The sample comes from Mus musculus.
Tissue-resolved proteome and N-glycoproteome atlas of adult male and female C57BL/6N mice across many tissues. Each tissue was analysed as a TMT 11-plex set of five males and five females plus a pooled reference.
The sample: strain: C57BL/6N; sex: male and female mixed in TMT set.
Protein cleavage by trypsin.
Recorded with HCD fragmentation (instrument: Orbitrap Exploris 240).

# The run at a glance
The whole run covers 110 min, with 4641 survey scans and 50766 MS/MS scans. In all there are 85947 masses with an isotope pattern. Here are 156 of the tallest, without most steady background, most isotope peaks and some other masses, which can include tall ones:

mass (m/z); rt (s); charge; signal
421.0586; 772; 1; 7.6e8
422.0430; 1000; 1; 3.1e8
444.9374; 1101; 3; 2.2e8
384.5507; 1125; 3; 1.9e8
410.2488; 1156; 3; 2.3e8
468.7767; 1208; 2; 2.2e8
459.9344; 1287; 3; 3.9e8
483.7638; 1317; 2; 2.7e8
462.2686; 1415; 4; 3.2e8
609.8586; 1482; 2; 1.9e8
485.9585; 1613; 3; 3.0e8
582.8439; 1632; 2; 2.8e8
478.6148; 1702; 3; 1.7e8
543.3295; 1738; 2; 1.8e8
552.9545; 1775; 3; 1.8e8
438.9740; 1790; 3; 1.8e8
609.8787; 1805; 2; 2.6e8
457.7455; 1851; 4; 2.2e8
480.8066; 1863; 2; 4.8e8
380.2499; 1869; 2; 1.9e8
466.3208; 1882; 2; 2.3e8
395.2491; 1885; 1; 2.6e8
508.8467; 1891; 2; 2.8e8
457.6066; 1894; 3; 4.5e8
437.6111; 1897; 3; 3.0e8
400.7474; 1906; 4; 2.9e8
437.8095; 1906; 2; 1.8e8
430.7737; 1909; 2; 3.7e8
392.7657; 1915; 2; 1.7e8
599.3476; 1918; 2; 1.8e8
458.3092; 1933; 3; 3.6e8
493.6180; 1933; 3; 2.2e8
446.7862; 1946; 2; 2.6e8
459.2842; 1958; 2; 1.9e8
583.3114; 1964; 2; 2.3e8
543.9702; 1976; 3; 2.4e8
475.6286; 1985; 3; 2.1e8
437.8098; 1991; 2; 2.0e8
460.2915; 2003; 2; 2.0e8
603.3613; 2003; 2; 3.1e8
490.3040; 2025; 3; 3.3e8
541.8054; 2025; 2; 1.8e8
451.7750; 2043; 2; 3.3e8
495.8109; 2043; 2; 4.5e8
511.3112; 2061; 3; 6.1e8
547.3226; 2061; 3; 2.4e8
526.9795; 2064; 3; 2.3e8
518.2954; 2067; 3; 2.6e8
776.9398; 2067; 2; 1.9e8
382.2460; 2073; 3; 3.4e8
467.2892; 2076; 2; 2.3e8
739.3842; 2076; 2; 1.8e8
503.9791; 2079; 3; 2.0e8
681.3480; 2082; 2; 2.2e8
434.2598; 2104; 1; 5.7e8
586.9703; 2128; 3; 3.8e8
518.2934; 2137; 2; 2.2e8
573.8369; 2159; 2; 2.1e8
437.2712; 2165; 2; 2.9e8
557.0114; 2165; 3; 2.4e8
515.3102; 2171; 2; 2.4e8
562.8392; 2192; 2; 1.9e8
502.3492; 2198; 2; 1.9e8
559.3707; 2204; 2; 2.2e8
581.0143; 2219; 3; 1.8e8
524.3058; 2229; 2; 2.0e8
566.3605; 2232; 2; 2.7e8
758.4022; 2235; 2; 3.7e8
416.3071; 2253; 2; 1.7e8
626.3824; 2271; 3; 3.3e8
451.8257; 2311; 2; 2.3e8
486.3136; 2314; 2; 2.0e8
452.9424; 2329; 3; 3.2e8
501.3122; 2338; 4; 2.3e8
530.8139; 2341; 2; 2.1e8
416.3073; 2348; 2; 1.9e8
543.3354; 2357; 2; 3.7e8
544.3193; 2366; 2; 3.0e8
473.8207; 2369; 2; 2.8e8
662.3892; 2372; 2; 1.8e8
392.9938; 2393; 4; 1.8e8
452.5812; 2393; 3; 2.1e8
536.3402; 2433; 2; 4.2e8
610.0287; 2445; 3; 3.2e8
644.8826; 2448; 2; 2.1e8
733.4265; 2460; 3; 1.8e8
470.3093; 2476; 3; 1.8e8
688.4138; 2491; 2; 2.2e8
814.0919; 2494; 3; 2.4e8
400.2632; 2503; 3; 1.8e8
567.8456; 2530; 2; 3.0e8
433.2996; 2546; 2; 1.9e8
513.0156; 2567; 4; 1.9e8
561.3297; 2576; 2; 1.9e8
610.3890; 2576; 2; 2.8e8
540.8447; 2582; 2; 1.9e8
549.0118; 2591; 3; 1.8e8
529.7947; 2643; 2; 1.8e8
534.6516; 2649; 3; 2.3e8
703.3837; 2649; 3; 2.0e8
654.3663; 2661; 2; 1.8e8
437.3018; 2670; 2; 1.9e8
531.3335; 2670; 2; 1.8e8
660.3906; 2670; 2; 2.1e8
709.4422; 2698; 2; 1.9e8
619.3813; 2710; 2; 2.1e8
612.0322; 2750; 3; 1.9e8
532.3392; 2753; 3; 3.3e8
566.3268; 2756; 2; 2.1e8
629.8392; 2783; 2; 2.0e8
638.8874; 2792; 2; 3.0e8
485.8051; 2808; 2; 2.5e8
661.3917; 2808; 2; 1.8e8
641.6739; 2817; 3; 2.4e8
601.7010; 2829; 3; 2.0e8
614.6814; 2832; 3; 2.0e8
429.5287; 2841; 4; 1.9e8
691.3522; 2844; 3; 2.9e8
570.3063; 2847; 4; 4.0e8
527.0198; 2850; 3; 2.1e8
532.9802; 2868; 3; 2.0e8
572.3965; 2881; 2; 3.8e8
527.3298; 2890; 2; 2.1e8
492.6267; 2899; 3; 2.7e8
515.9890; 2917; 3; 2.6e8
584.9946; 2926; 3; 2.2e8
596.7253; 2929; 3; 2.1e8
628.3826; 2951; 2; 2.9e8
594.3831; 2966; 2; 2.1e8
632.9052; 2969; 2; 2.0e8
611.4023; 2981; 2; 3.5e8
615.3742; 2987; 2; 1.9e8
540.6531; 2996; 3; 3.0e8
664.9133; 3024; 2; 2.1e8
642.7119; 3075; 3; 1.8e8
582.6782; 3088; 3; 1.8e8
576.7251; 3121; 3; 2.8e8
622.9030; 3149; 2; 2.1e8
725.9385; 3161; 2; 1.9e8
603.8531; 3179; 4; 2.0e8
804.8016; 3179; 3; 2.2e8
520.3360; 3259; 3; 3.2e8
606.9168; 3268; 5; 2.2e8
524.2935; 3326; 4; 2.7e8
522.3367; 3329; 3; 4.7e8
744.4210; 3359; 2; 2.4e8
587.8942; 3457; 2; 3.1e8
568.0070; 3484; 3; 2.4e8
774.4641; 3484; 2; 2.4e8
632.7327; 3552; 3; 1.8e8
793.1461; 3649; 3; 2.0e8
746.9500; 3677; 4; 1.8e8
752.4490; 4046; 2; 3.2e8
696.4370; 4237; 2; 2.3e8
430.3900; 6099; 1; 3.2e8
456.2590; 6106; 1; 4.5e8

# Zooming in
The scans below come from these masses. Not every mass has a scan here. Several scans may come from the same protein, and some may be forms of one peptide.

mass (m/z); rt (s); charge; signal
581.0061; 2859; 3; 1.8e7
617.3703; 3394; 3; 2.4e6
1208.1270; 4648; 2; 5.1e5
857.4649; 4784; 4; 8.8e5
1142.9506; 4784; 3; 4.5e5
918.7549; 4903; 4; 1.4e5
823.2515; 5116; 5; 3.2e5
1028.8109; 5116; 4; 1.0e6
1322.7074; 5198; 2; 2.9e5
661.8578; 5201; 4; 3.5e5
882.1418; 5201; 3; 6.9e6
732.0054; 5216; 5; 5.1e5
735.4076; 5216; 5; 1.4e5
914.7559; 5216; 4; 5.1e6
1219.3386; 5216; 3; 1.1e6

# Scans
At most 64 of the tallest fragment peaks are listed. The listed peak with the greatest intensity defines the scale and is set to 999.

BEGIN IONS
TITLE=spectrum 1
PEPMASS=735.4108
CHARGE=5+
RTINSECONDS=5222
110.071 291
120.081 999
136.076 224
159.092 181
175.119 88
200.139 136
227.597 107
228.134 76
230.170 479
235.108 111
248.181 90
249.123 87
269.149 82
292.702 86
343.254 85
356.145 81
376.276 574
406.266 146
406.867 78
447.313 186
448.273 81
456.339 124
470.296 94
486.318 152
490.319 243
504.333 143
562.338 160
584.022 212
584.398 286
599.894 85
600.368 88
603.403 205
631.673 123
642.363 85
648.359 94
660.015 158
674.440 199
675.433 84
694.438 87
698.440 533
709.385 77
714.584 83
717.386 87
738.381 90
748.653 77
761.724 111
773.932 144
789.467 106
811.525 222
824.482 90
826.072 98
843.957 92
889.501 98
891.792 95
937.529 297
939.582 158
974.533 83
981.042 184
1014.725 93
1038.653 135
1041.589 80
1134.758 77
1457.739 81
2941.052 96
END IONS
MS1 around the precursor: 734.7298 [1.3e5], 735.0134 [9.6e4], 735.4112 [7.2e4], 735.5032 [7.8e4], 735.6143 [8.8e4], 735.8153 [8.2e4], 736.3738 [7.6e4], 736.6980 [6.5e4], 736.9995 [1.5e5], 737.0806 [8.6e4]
Peptide call: (tmt)-ILQNIQVFDFTFSPEEM(ox)K(tmt)QLDALNK(tmt) with an M+1 precursor
Confidence: 0.75
Runners-up: (tmt)-ILQNIQVFDFTFSP(ox)EEMK(tmt)QLDALNK(tmt) with an M+1 precursor, 0.10
These differ only in where the modification sits.
Peak annotations (first sequence): {"376.276": "y1", "490.319": "y2", "603.403": "y3", "674.440": "y4", "789.467": "y5", "694.438": "y8++", "343.254": "b1", "456.339": "b2", "584.398": "b3", "698.440": "b4", "811.525": "b5", "939.582": "b6", "1038.653": "b7", "356.145": "internal PEE", "120.081": "immonium F", "230.170": "cleaved tag"}

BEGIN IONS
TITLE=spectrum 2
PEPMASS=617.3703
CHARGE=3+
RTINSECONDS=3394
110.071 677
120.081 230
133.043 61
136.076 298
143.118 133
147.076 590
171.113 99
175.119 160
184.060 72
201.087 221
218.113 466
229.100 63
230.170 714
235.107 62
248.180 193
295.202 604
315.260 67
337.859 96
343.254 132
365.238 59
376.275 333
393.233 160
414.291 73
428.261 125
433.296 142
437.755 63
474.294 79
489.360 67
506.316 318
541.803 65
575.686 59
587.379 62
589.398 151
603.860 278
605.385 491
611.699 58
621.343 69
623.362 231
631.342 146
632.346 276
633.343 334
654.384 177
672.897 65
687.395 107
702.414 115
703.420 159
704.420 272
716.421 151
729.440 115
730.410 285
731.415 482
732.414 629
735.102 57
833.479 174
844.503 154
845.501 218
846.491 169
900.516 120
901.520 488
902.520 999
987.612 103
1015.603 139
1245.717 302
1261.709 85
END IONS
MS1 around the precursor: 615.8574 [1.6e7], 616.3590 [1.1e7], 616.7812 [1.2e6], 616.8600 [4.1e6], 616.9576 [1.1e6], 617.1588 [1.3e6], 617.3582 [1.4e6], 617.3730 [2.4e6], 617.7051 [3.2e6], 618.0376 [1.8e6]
Peptide call: (tmt)-YIVPMITVDGK(tmt)R
Confidence: 0.99
Peak annotations: {"175.119": "y1", "589.398": "y3", "295.202": "y3++", "704.420": "y4", "1245.717": "y9", "623.362": "y9++", "672.897": "y10++", "729.440": "y11++", "393.233": "b1", "506.316": "b2", "605.385": "b3", "833.479": "b5", "1261.709": "b9", "687.395": "y4-NH3", "587.379": "b3-H2O", "365.238": "a1", "611.699": "precursor-NH3+++", "136.076": "immonium Y", "230.170": "cleaved tag"}

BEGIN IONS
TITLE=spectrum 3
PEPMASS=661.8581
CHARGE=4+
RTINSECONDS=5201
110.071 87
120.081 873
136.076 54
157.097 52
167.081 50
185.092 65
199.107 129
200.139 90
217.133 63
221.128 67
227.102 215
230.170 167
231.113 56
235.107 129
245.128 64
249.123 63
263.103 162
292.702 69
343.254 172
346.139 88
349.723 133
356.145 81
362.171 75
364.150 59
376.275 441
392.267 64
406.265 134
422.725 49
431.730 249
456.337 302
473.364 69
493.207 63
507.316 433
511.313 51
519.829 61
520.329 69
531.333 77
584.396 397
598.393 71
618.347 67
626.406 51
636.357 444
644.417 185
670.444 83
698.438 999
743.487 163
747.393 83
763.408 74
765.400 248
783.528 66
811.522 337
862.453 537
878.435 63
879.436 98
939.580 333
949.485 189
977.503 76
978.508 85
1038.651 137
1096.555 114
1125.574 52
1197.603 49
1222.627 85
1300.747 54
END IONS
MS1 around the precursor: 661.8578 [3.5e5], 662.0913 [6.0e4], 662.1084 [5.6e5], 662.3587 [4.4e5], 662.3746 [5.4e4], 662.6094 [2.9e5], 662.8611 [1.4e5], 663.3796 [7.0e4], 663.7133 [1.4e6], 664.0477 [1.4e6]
Peptide call: (tmt)-ILQNIQVFDFTFSPEEMK(tmt)
Confidence: 0.99
Peak annotations: {"376.275": "y1", "507.316": "y2", "636.357": "y3", "765.400": "y4", "862.453": "y5", "431.730": "y5++", "949.485": "y6", "1096.555": "y7", "1197.603": "y8", "343.254": "b1", "456.337": "b2", "584.396": "b3", "698.438": "b4", "811.522": "b5", "939.580": "b6", "1038.651": "b7", "1300.747": "b9", "618.347": "y3-H2O", "747.393": "y4-H2O", "422.725": "y5-H2O++", "670.444": "a4", "783.528": "a5", "157.097": "internal SP-CO", "167.081": "internal SP-H2O", "185.092": "internal SP", "199.107": "internal PE-CO", "221.128": "internal FT-CO", "227.102": "internal PE", "231.113": "internal FT-H2O", "235.107": "internal FS", "249.123": "internal FT", "263.103": "internal FD", "346.139": "internal DFT-H2O", "356.145": "internal PEE", "362.171": "internal VFD", "364.150": "internal DFT", "120.081": "immonium F", "230.170": "cleaved tag"}

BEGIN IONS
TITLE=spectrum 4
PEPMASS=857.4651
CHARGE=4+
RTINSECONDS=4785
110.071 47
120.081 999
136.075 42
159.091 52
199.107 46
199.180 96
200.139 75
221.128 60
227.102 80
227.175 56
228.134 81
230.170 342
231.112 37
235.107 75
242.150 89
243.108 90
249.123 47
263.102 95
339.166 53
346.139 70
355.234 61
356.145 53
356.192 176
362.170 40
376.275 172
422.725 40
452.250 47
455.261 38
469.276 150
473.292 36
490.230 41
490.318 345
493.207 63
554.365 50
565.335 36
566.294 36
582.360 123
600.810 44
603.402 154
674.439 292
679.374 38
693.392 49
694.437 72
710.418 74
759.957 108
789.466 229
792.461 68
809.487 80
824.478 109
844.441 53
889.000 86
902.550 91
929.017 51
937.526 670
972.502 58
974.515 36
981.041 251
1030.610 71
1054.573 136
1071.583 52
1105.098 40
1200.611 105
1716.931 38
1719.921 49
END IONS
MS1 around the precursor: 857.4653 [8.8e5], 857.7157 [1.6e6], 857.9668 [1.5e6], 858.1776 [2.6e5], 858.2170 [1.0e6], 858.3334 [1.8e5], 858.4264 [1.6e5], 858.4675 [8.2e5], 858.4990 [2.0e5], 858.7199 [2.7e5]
Peptide call: ILQNIQVFDFTFSPEEMK(tmt)QLDALNK(tmt)
Confidence: 0.99
Peak annotations: {"376.275": "y1", "490.318": "y2", "603.402": "y3", "674.439": "y4", "789.466": "y5", "902.550": "y6", "1030.610": "y7", "694.437": "y8++", "759.957": "y9++", "824.478": "y10++", "889.000": "y11++", "937.526": "y12++", "981.041": "y13++", "1054.573": "y14++", "1105.098": "y15++", "227.175": "b2", "355.234": "b3", "469.276": "b4", "582.360": "b5", "710.418": "b6", "809.487": "b7", "1071.583": "b9", "473.292": "y2-NH3", "929.017": "y12-NH3++", "452.250": "b4-NH3", "565.335": "b5-NH3", "693.392": "b6-NH3", "792.461": "b7-NH3", "199.180": "a2", "554.365": "a5", "199.107": "internal PE-CO", "200.139": "internal NI-CO", "221.128": "internal FT-CO", "227.102": "internal PE", "228.134": "internal NI", "231.112": "internal FT-H2O", "235.107": "internal FS", "242.150": "internal LQ", "243.108": "internal QN", "249.123": "internal FT", "263.102": "internal FD", "356.145": "internal PEE", "356.192": "internal LQN", "362.170": "internal VFD", "455.261": "internal NIQV", "490.230": "internal QVFD", "844.441": "internal PEEMK(tmt)", "972.502": "internal PEEMK(tmt)Q", "120.081": "immonium F", "230.170": "cleaved tag"}

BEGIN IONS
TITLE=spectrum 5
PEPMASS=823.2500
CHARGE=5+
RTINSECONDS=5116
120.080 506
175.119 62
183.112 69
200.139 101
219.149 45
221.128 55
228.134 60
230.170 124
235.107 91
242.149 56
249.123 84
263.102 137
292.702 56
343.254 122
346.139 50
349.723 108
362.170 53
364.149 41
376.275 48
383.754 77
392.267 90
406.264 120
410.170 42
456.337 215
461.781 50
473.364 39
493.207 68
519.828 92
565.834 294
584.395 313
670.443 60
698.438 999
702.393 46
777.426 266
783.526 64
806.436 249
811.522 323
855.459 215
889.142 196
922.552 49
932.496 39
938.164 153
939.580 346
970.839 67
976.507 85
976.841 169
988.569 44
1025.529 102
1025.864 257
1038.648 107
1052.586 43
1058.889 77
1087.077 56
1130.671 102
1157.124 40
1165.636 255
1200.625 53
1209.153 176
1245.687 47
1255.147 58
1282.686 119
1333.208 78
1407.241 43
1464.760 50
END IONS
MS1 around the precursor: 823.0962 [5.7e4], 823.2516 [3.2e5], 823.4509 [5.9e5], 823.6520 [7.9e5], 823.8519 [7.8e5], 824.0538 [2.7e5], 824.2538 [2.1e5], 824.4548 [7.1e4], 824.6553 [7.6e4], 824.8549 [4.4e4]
Against scan 3, the neutral mass is about 1467.81 Da heavier. Shared peaks include that scan's b1, b2, b3, b4, b5, b6 and b7. Shifted by that mass, divided by the ion's charge: scan 3's y5++ to 1165.636 (y15++ here).
Peptide call: (tmt)-ILQNIQVFDFTFSPEEMK(tmt)QLDALNK(tmt)NWR
Confidence: 0.99
Peak annotations: {"175.119": "y1", "565.834": "y7++", "1245.687": "y8", "922.552": "y11++", "1052.586": "y13++", "1165.636": "y15++", "777.426": "y15+++", "1209.153": "y16++", "806.436": "y16+++", "1282.686": "y17++", "855.459": "y17+++", "1333.208": "y18++", "889.142": "y18+++", "938.164": "y19+++", "976.507": "y20+++", "1025.529": "y21+++", "343.254": "b1", "456.337": "b2", "584.395": "b3", "698.438": "b4", "811.522": "b5", "939.580": "b6", "1038.648": "b7", "1157.124": "y15-NH3++", "670.443": "a4", "783.526": "a5", "200.139": "internal NI-CO", "221.128": "internal FT-CO", "228.134": "internal NI", "235.107": "internal FS", "242.149": "internal LQ", "249.123": "internal FT", "263.102": "internal FD", "346.139": "internal DFT-H2O", "362.170": "internal VFD", "364.149": "internal DFT", "410.170": "internal FDF", "120.080": "immonium F", "230.170": "cleaved tag", "976.841": "y20+++ M+1", "1025.864": "y21+++ M+1"}

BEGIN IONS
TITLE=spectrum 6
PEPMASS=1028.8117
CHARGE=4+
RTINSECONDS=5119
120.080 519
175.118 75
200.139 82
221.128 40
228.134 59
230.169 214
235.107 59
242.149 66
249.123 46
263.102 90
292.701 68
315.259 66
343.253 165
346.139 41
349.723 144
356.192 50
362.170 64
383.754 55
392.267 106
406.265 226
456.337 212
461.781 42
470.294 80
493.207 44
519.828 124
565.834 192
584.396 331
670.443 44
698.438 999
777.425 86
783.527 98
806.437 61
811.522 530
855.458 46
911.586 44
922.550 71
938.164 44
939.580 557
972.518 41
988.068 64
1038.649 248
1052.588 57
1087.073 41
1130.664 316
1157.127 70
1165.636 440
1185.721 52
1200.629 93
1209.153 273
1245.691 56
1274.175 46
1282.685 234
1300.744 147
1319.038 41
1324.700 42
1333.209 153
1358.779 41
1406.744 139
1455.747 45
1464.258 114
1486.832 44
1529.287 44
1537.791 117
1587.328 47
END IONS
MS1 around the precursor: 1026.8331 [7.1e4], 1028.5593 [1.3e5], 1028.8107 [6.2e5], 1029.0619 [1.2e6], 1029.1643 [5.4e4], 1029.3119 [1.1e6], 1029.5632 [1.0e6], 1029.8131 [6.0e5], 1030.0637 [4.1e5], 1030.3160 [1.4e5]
Same neutral mass as scan 5, in a different charge state and at about the same time. Recurring here: scan 5's y15++, y15+++, y16++, y16+++, y17++, y17+++, y18++ and y19+++.
Peptide call: (tmt)-ILQNIQVFDFTFSPEEMK(tmt)QLDALNK(tmt)NWR
Confidence: 0.99
Peak annotations: {"175.118": "y1", "1130.664": "y7", "565.834": "y7++", "1245.691": "y8", "1358.779": "y9", "1486.832": "y10", "922.550": "y11++", "988.068": "y12++", "1052.588": "y13++", "1165.636": "y15++", "777.425": "y15+++", "1209.153": "y16++", "806.437": "y16+++", "1282.685": "y17++", "855.458": "y17+++", "1333.209": "y18++", "1406.744": "y19++", "938.164": "y19+++", "1464.258": "y20++", "1537.791": "y21++", "1587.328": "y22++", "343.253": "b1", "456.337": "b2", "584.396": "b3", "698.438": "b4", "811.522": "b5", "939.580": "b6", "1038.649": "b7", "1185.721": "b8", "1300.744": "b9", "1157.127": "y15-NH3++", "1200.629": "y16-NH3++", "1274.175": "y17-NH3++", "1324.700": "y18-NH3++", "1455.747": "y20-NH3++", "1529.287": "y21-NH3++", "315.259": "a1", "670.443": "a4", "783.527": "a5", "911.586": "a6", "200.139": "internal NI-CO", "221.128": "internal FT-CO", "228.134": "internal NI", "235.107": "internal FS", "242.149": "internal LQ", "249.123": "internal FT", "263.102": "internal FD", "356.192": "internal LQN", "362.170": "internal VFD", "120.080": "immonium F", "230.169": "cleaved tag"}

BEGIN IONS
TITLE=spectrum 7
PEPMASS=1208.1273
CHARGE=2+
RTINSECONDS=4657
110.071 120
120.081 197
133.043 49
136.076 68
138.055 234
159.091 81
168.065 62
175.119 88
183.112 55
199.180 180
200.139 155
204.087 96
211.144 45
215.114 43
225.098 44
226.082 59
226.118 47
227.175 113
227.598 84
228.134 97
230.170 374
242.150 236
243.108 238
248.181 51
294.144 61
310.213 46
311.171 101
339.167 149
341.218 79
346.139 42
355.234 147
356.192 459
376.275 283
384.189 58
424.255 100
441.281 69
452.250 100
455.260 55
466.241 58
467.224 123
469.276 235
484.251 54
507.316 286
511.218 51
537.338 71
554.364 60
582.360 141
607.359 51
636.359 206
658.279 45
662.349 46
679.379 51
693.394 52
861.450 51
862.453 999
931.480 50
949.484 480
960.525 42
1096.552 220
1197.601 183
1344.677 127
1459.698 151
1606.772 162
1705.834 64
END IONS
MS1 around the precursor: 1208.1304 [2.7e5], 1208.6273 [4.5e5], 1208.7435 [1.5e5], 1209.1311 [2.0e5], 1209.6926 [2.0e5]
Against scan 3, this peptide measures about 229.16 Da lighter. Recurring here: scan 3's y1, y2, y3, y5, y6, y7 and y8. Moved by the same mass: scan 3's b2 to 227.175, b3 to 355.234, b4 to 469.276, b5 to 582.360.
Peptide call: ILQNIQVFDFTFSPEEMK(tmt)
Confidence: 0.99
Peak annotations: {"376.275": "y1", "507.316": "y2", "636.359": "y3", "862.453": "y5", "949.484": "y6", "1096.552": "y7", "1197.601": "y8", "1344.677": "y9", "1459.698": "y10", "1606.772": "y11", "1705.834": "y12", "227.175": "b2", "355.234": "b3", "469.276": "b4", "582.360": "b5", "931.480": "y6-H2O", "452.250": "b4-NH3", "693.394": "b6-NH3", "199.180": "a2", "441.281": "a4", "554.364": "a5", "200.139": "internal NI-CO", "215.114": "internal QN-CO", "228.134": "internal NI", "242.150": "internal LQ", "243.108": "internal QN", "341.218": "internal IQV", "356.192": "internal LQN", "455.260": "internal NIQV", "484.251": "internal QNIQ", "511.218": "internal FDFT", "120.081": "immonium F", "230.170": "cleaved tag"}

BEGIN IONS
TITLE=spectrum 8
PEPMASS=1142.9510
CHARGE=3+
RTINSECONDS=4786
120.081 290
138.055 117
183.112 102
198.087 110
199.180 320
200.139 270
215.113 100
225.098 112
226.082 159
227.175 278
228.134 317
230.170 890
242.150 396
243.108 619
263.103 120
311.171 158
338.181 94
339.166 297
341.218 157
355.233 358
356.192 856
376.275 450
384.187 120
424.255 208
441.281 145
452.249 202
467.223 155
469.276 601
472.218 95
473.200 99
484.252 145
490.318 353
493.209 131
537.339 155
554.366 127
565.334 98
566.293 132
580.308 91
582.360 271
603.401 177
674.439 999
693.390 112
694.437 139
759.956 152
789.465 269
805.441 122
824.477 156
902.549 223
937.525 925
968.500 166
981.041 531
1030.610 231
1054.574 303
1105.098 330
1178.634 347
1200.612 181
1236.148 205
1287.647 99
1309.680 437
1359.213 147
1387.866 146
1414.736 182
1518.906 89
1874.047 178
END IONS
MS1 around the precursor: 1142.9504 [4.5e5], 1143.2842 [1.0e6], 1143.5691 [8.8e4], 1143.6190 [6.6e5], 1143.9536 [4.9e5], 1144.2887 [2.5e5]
Same neutral mass as scan 4, in a different charge state and at about the same time. Shared peaks include scan 4's y7, y8++, y9++, y10++, y12++, y13++, y14++ and y15++.
Peptide call: ILQNIQVFDFTFSPEEMK(tmt)QLDALNK(tmt)
Confidence: 0.99
Peak annotations: {"376.275": "y1", "490.318": "y2", "603.401": "y3", "674.439": "y4", "789.465": "y5", "902.549": "y6", "1030.610": "y7", "1387.866": "y8", "694.437": "y8++", "1518.906": "y9", "759.956": "y9++", "824.477": "y10++", "1874.047": "y12", "937.525": "y12++", "981.041": "y13++", "1054.574": "y14++", "1105.098": "y15++", "1178.634": "y16++", "1236.148": "y17++", "1309.680": "y18++", "1359.213": "y19++", "227.175": "b2", "355.233": "b3", "469.276": "b4", "582.360": "b5", "1414.736": "y20-NH3++", "452.249": "b4-NH3", "565.334": "b5-NH3", "693.390": "b6-NH3", "199.180": "a2", "441.281": "a4", "554.366": "a5", "200.139": "internal NI-CO", "215.113": "internal QN-CO", "228.134": "internal NI", "242.150": "internal LQ", "243.108": "internal QN", "263.103": "internal FD", "341.218": "internal IQV", "356.192": "internal LQN", "484.252": "internal QNIQ", "120.081": "immonium F", "230.170": "cleaved tag"}

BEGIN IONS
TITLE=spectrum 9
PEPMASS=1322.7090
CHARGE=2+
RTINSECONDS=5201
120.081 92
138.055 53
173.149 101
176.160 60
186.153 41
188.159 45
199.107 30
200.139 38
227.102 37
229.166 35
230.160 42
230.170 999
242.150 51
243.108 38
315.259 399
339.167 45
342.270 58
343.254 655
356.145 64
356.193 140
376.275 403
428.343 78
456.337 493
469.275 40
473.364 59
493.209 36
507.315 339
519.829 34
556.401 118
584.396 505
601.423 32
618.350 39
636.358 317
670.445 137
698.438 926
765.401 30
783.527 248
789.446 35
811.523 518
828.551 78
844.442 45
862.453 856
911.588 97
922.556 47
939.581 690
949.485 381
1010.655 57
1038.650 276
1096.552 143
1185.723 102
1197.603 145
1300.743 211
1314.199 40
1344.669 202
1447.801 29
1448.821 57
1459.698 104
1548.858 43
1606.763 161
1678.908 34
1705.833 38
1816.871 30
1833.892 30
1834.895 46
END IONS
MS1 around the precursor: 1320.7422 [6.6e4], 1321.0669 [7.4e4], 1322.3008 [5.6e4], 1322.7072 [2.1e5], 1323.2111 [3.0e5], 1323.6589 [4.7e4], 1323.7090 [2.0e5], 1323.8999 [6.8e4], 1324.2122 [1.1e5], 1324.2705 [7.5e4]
The same neutral mass as scan 3, in a different charge state and at about the same time. Recurring here: that scan's y1, y2, y3, y4, y5, y6, y7 and y8.
Peptide call: (tmt)-ILQNIQVFDFTFSPEEMK(tmt)
Confidence: 0.99
Peak annotations: {"376.275": "y1", "507.315": "y2", "636.358": "y3", "765.401": "y4", "862.453": "y5", "949.485": "y6", "1096.552": "y7", "1197.603": "y8", "1344.669": "y9", "1459.698": "y10", "1606.763": "y11", "1705.833": "y12", "1833.892": "y13", "343.254": "b1", "456.337": "b2", "584.396": "b3", "698.438": "b4", "811.523": "b5", "939.581": "b6", "1038.650": "b7", "1185.723": "b8", "1300.743": "b9", "1447.801": "b10", "1548.858": "b11", "618.350": "y3-H2O", "844.442": "y5-H2O", "1816.871": "y13-NH3", "922.556": "b6-NH3", "1678.908": "b12-NH3", "315.259": "a1", "428.343": "a2", "556.401": "a3", "670.445": "a4", "783.527": "a5", "911.588": "a6", "1010.655": "a7", "1314.199": "precursor-NH3++", "199.107": "internal PE-CO", "227.102": "internal PE", "242.150": "internal LQ", "243.108": "internal QN", "356.145": "internal PEE", "356.193": "internal LQN", "469.275": "internal LQNI", "120.081": "immonium F", "230.170": "cleaved tag", "1834.895": "y13 M+1"}

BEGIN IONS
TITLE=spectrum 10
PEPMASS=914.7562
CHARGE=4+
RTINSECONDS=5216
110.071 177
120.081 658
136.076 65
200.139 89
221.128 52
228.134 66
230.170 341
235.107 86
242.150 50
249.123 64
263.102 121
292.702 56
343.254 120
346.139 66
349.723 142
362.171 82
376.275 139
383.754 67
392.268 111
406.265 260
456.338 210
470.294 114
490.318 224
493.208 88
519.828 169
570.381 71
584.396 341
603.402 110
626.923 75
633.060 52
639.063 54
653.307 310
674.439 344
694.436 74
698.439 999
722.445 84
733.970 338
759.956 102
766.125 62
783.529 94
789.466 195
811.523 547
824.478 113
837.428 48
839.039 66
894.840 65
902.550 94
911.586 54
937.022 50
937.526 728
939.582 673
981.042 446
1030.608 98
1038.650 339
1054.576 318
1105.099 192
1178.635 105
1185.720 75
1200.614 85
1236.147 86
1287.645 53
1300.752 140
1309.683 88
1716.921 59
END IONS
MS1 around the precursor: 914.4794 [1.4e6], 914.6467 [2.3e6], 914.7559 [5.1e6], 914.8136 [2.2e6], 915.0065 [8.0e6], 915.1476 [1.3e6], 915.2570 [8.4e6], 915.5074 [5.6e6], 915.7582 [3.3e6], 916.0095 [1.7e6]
Relative to scan 4, this peptide measures about 229.16 Da heavier. Recurring here: that scan's y7, y8++, y9++, y10++, y12++, y13++, y14++ and y15++. Shifted by that mass: scan 4's b2 to 456.338, b3 to 584.396, b4 to 698.439, b5 to 811.523, b6 to 939.582.
Peptide call: (tmt)-ILQNIQVFDFTFSPEEMK(tmt)QLDALNK(tmt)
Confidence: 0.99
Peak annotations: {"376.275": "y1", "490.318": "y2", "603.402": "y3", "674.439": "y4", "789.466": "y5", "902.550": "y6", "1030.608": "y7", "694.436": "y8++", "759.956": "y9++", "824.478": "y10++", "937.526": "y12++", "981.042": "y13++", "1054.576": "y14++", "1105.099": "y15++", "1178.635": "y16++", "1236.147": "y17++", "1309.683": "y18++", "343.254": "b1", "456.338": "b2", "584.396": "b3", "698.439": "b4", "811.523": "b5", "939.582": "b6", "1038.650": "b7", "1185.720": "b8", "1300.752": "b9", "783.529": "a5", "911.586": "a6", "200.139": "internal NI-CO", "221.128": "internal FT-CO", "228.134": "internal NI", "235.107": "internal FS", "242.150": "internal LQ", "249.123": "internal FT", "263.102": "internal FD", "362.171": "internal VFD", "120.081": "immonium F", "230.170": "cleaved tag"}

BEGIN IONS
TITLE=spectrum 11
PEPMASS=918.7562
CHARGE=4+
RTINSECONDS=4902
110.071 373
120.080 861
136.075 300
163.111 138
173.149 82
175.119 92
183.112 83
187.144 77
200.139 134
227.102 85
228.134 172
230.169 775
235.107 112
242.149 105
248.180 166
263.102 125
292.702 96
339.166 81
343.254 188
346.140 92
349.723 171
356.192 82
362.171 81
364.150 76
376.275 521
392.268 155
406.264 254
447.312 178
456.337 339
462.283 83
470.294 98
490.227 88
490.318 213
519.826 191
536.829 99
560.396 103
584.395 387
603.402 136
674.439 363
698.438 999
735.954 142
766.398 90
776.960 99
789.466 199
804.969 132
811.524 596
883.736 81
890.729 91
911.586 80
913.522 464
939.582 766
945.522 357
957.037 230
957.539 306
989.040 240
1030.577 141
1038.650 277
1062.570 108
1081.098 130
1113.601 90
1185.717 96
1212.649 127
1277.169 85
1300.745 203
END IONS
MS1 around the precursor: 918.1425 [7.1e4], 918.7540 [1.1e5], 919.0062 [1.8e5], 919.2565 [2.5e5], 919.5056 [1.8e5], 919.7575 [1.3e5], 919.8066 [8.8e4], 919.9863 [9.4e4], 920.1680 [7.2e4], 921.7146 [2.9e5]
Relative to scan 10, the neutral mass is about 16.00 Da heavier. Shared peaks include scan 10's b7, b8, b9, y1, y2, y3, y4 and y5. Shifted by that mass, divided by the ion's charge: that scan's y12++ to 945.522, y13++ to 989.040, y14++ to 1062.570.
Peptide call: (tmt)-ILQNIQVFDFTFSPEEM(ox)K(tmt)QLDALNK(tmt)
Confidence: 0.99
Peak annotations: {"376.275": "y1", "490.318": "y2", "603.402": "y3", "674.439": "y4", "789.466": "y5", "945.522": "y12++", "989.040": "y13++", "1062.570": "y14++", "343.254": "b1", "456.337": "b2", "584.395": "b3", "698.438": "b4", "811.524": "b5", "939.582": "b6", "1038.650": "b7", "1185.717": "b8", "1300.745": "b9", "913.522": "y12-CH4SO++", "957.037": "y13-CH4SO++", "1030.577": "y14-CH4SO++", "911.586": "a6", "200.139": "internal NI-CO", "227.102": "internal PE", "228.134": "internal NI", "235.107": "internal FS", "242.149": "internal LQ", "263.102": "internal FD", "346.140": "internal DFT-H2O", "356.192": "internal LQN", "362.171": "internal VFD", "364.150": "internal DFT", "490.227": "internal QVFD", "120.080": "immonium F", "230.169": "cleaved tag", "957.539": "y13-CH4SO++ M+1"}

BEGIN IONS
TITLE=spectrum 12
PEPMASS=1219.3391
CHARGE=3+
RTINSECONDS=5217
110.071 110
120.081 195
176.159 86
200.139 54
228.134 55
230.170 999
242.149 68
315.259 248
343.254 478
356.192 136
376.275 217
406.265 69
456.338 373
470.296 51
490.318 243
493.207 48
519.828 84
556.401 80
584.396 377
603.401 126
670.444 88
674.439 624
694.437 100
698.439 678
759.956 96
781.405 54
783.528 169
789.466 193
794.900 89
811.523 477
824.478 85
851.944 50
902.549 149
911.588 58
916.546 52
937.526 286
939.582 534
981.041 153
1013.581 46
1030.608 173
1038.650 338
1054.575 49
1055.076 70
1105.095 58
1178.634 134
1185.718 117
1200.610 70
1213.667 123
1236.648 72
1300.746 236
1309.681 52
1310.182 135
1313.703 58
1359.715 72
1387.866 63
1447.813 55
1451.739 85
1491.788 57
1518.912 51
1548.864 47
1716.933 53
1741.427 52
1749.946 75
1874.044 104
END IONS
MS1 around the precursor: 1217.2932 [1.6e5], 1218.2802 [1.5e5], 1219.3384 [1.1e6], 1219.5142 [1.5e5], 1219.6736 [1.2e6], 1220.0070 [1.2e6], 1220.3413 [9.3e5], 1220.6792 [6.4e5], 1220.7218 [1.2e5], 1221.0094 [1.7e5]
The same neutral mass as scan 10, at another charge and at about the same time. Recurring here: that scan's y9++, y10++, y12++, y13++, y14++, y15++, y16++ and y18++.
Peptide call: (tmt)-ILQNIQVFDFTFSPEEMK(tmt)QLDALNK(tmt)
Confidence: 0.99
Peak annotations: {"376.275": "y1", "490.318": "y2", "603.401": "y3", "674.439": "y4", "789.466": "y5", "902.549": "y6", "1030.608": "y7", "1387.866": "y8", "694.437": "y8++", "1518.912": "y9", "759.956": "y9++", "824.478": "y10++", "1874.044": "y12", "937.526": "y12++", "981.041": "y13++", "1054.575": "y14++", "1105.095": "y15++", "1178.634": "y16++", "1309.681": "y18++", "343.254": "b1", "456.338": "b2", "584.396": "b3", "698.439": "b4", "811.523": "b5", "939.582": "b6", "1038.650": "b7", "1185.718": "b8", "1300.746": "b9", "1447.813": "b10", "1548.864": "b11", "1313.703": "b18++", "1491.788": "b21++", "1013.581": "y7-NH3", "315.259": "a1", "556.401": "a3", "670.444": "a4", "783.528": "a5", "911.588": "a6", "1213.667": "precursor-NH3+++", "200.139": "internal NI-CO", "228.134": "internal NI", "242.149": "internal LQ", "356.192": "internal LQN", "120.081": "immonium F", "230.170": "cleaved tag", "1055.076": "y14++ M+1", "1310.182": "y18++ M+1"}

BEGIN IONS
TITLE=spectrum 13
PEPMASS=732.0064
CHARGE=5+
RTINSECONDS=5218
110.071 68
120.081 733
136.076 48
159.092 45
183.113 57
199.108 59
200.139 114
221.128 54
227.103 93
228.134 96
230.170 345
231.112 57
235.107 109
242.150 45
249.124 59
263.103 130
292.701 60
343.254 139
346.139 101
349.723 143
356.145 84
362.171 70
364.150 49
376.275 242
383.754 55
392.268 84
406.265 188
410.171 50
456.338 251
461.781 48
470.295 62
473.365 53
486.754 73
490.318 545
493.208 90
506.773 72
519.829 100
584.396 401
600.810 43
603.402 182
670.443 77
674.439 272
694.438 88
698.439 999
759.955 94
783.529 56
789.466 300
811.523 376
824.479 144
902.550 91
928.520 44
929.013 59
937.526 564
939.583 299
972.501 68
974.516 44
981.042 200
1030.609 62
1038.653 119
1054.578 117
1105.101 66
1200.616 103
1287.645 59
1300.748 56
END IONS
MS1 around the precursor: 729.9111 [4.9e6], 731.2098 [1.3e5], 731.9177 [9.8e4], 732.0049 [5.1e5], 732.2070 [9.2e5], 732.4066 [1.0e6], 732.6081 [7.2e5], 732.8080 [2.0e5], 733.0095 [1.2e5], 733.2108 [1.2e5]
The same neutral mass as scan 10, in a different charge state and at about the same time. The peaks in common include scan 10's y7, y8++, y9++, y10++, y12++, y13++, y14++ and y15++.
Peptide call: (tmt)-ILQNIQVFDFTFSPEEMK(tmt)QLDALNK(tmt)
Confidence: 0.99
Peak annotations: {"376.275": "y1", "490.318": "y2", "603.402": "y3", "674.439": "y4", "789.466": "y5", "902.550": "y6", "1030.609": "y7", "694.438": "y8++", "759.955": "y9++", "824.479": "y10++", "937.526": "y12++", "981.042": "y13++", "1054.578": "y14++", "1105.101": "y15++", "343.254": "b1", "456.338": "b2", "584.396": "b3", "698.439": "b4", "811.523": "b5", "939.583": "b6", "1038.653": "b7", "1300.748": "b9", "928.520": "y12-H2O++", "929.013": "y12-NH3++", "670.443": "a4", "783.529": "a5", "199.108": "internal PE-CO", "200.139": "internal NI-CO", "221.128": "internal FT-CO", "227.103": "internal PE", "228.134": "internal NI", "231.112": "internal FT-H2O", "235.107": "internal FS", "242.150": "internal LQ", "249.124": "internal FT", "263.103": "internal FD", "346.139": "internal DFT-H2O", "356.145": "internal PEE", "362.171": "internal VFD", "364.150": "internal DFT", "410.171": "internal FDF", "972.501": "internal PEEMK(tmt)Q", "120.081": "immonium F", "230.170": "cleaved tag"}

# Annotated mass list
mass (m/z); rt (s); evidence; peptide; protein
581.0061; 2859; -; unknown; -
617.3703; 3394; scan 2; (tmt)-YIVPMITVDGK(tmt)R; Akr1a1
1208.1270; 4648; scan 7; ILQNIQVFDFTFSPEEMK(tmt); Akr1a1
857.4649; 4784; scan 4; ILQNIQVFDFTFSPEEMK(tmt)QLDALNK(tmt); Akr1a1
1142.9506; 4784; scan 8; ILQNIQVFDFTFSPEEMK(tmt)QLDALNK(tmt); Akr1a1
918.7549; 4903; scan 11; (tmt)-ILQNIQVFDFTFSPEEM(ox)K(tmt)QLDALNK(tmt); Akr1a1
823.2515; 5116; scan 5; (tmt)-ILQNIQVFDFTFSPEEMK(tmt)QLDALNK(tmt)NWR; Akr1a1
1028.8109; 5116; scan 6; (tmt)-ILQNIQVFDFTFSPEEMK(tmt)QLDALNK(tmt)NWR; Akr1a1
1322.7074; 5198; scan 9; (tmt)-ILQNIQVFDFTFSPEEMK(tmt); Akr1a1
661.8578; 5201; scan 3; (tmt)-ILQNIQVFDFTFSPEEMK(tmt); Akr1a1
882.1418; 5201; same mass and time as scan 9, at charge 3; (tmt)-ILQNIQVFDFTFSPEEMK(tmt); Akr1a1
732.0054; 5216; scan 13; (tmt)-ILQNIQVFDFTFSPEEMK(tmt)QLDALNK(tmt); Akr1a1
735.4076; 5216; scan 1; (tmt)-ILQNIQVFDFTFSPEEM(ox)K(tmt)QLDALNK(tmt) with an M+1 precursor (site uncertain); Akr1a1
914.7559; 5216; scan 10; (tmt)-ILQNIQVFDFTFSPEEMK(tmt)QLDALNK(tmt); Akr1a1
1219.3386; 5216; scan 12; (tmt)-ILQNIQVFDFTFSPEEMK(tmt)QLDALNK(tmt); Akr1a1

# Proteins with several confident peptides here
- Scans 1, 2, 3, 4, 5, 6, 7, 8, 9, 10, 11, 12 and 13: 4 peptides of Aldo-keto reductase family 1 member A1 (Akr1a1, Q9JII6). These scans cover residues 270-309 of its 325 residues.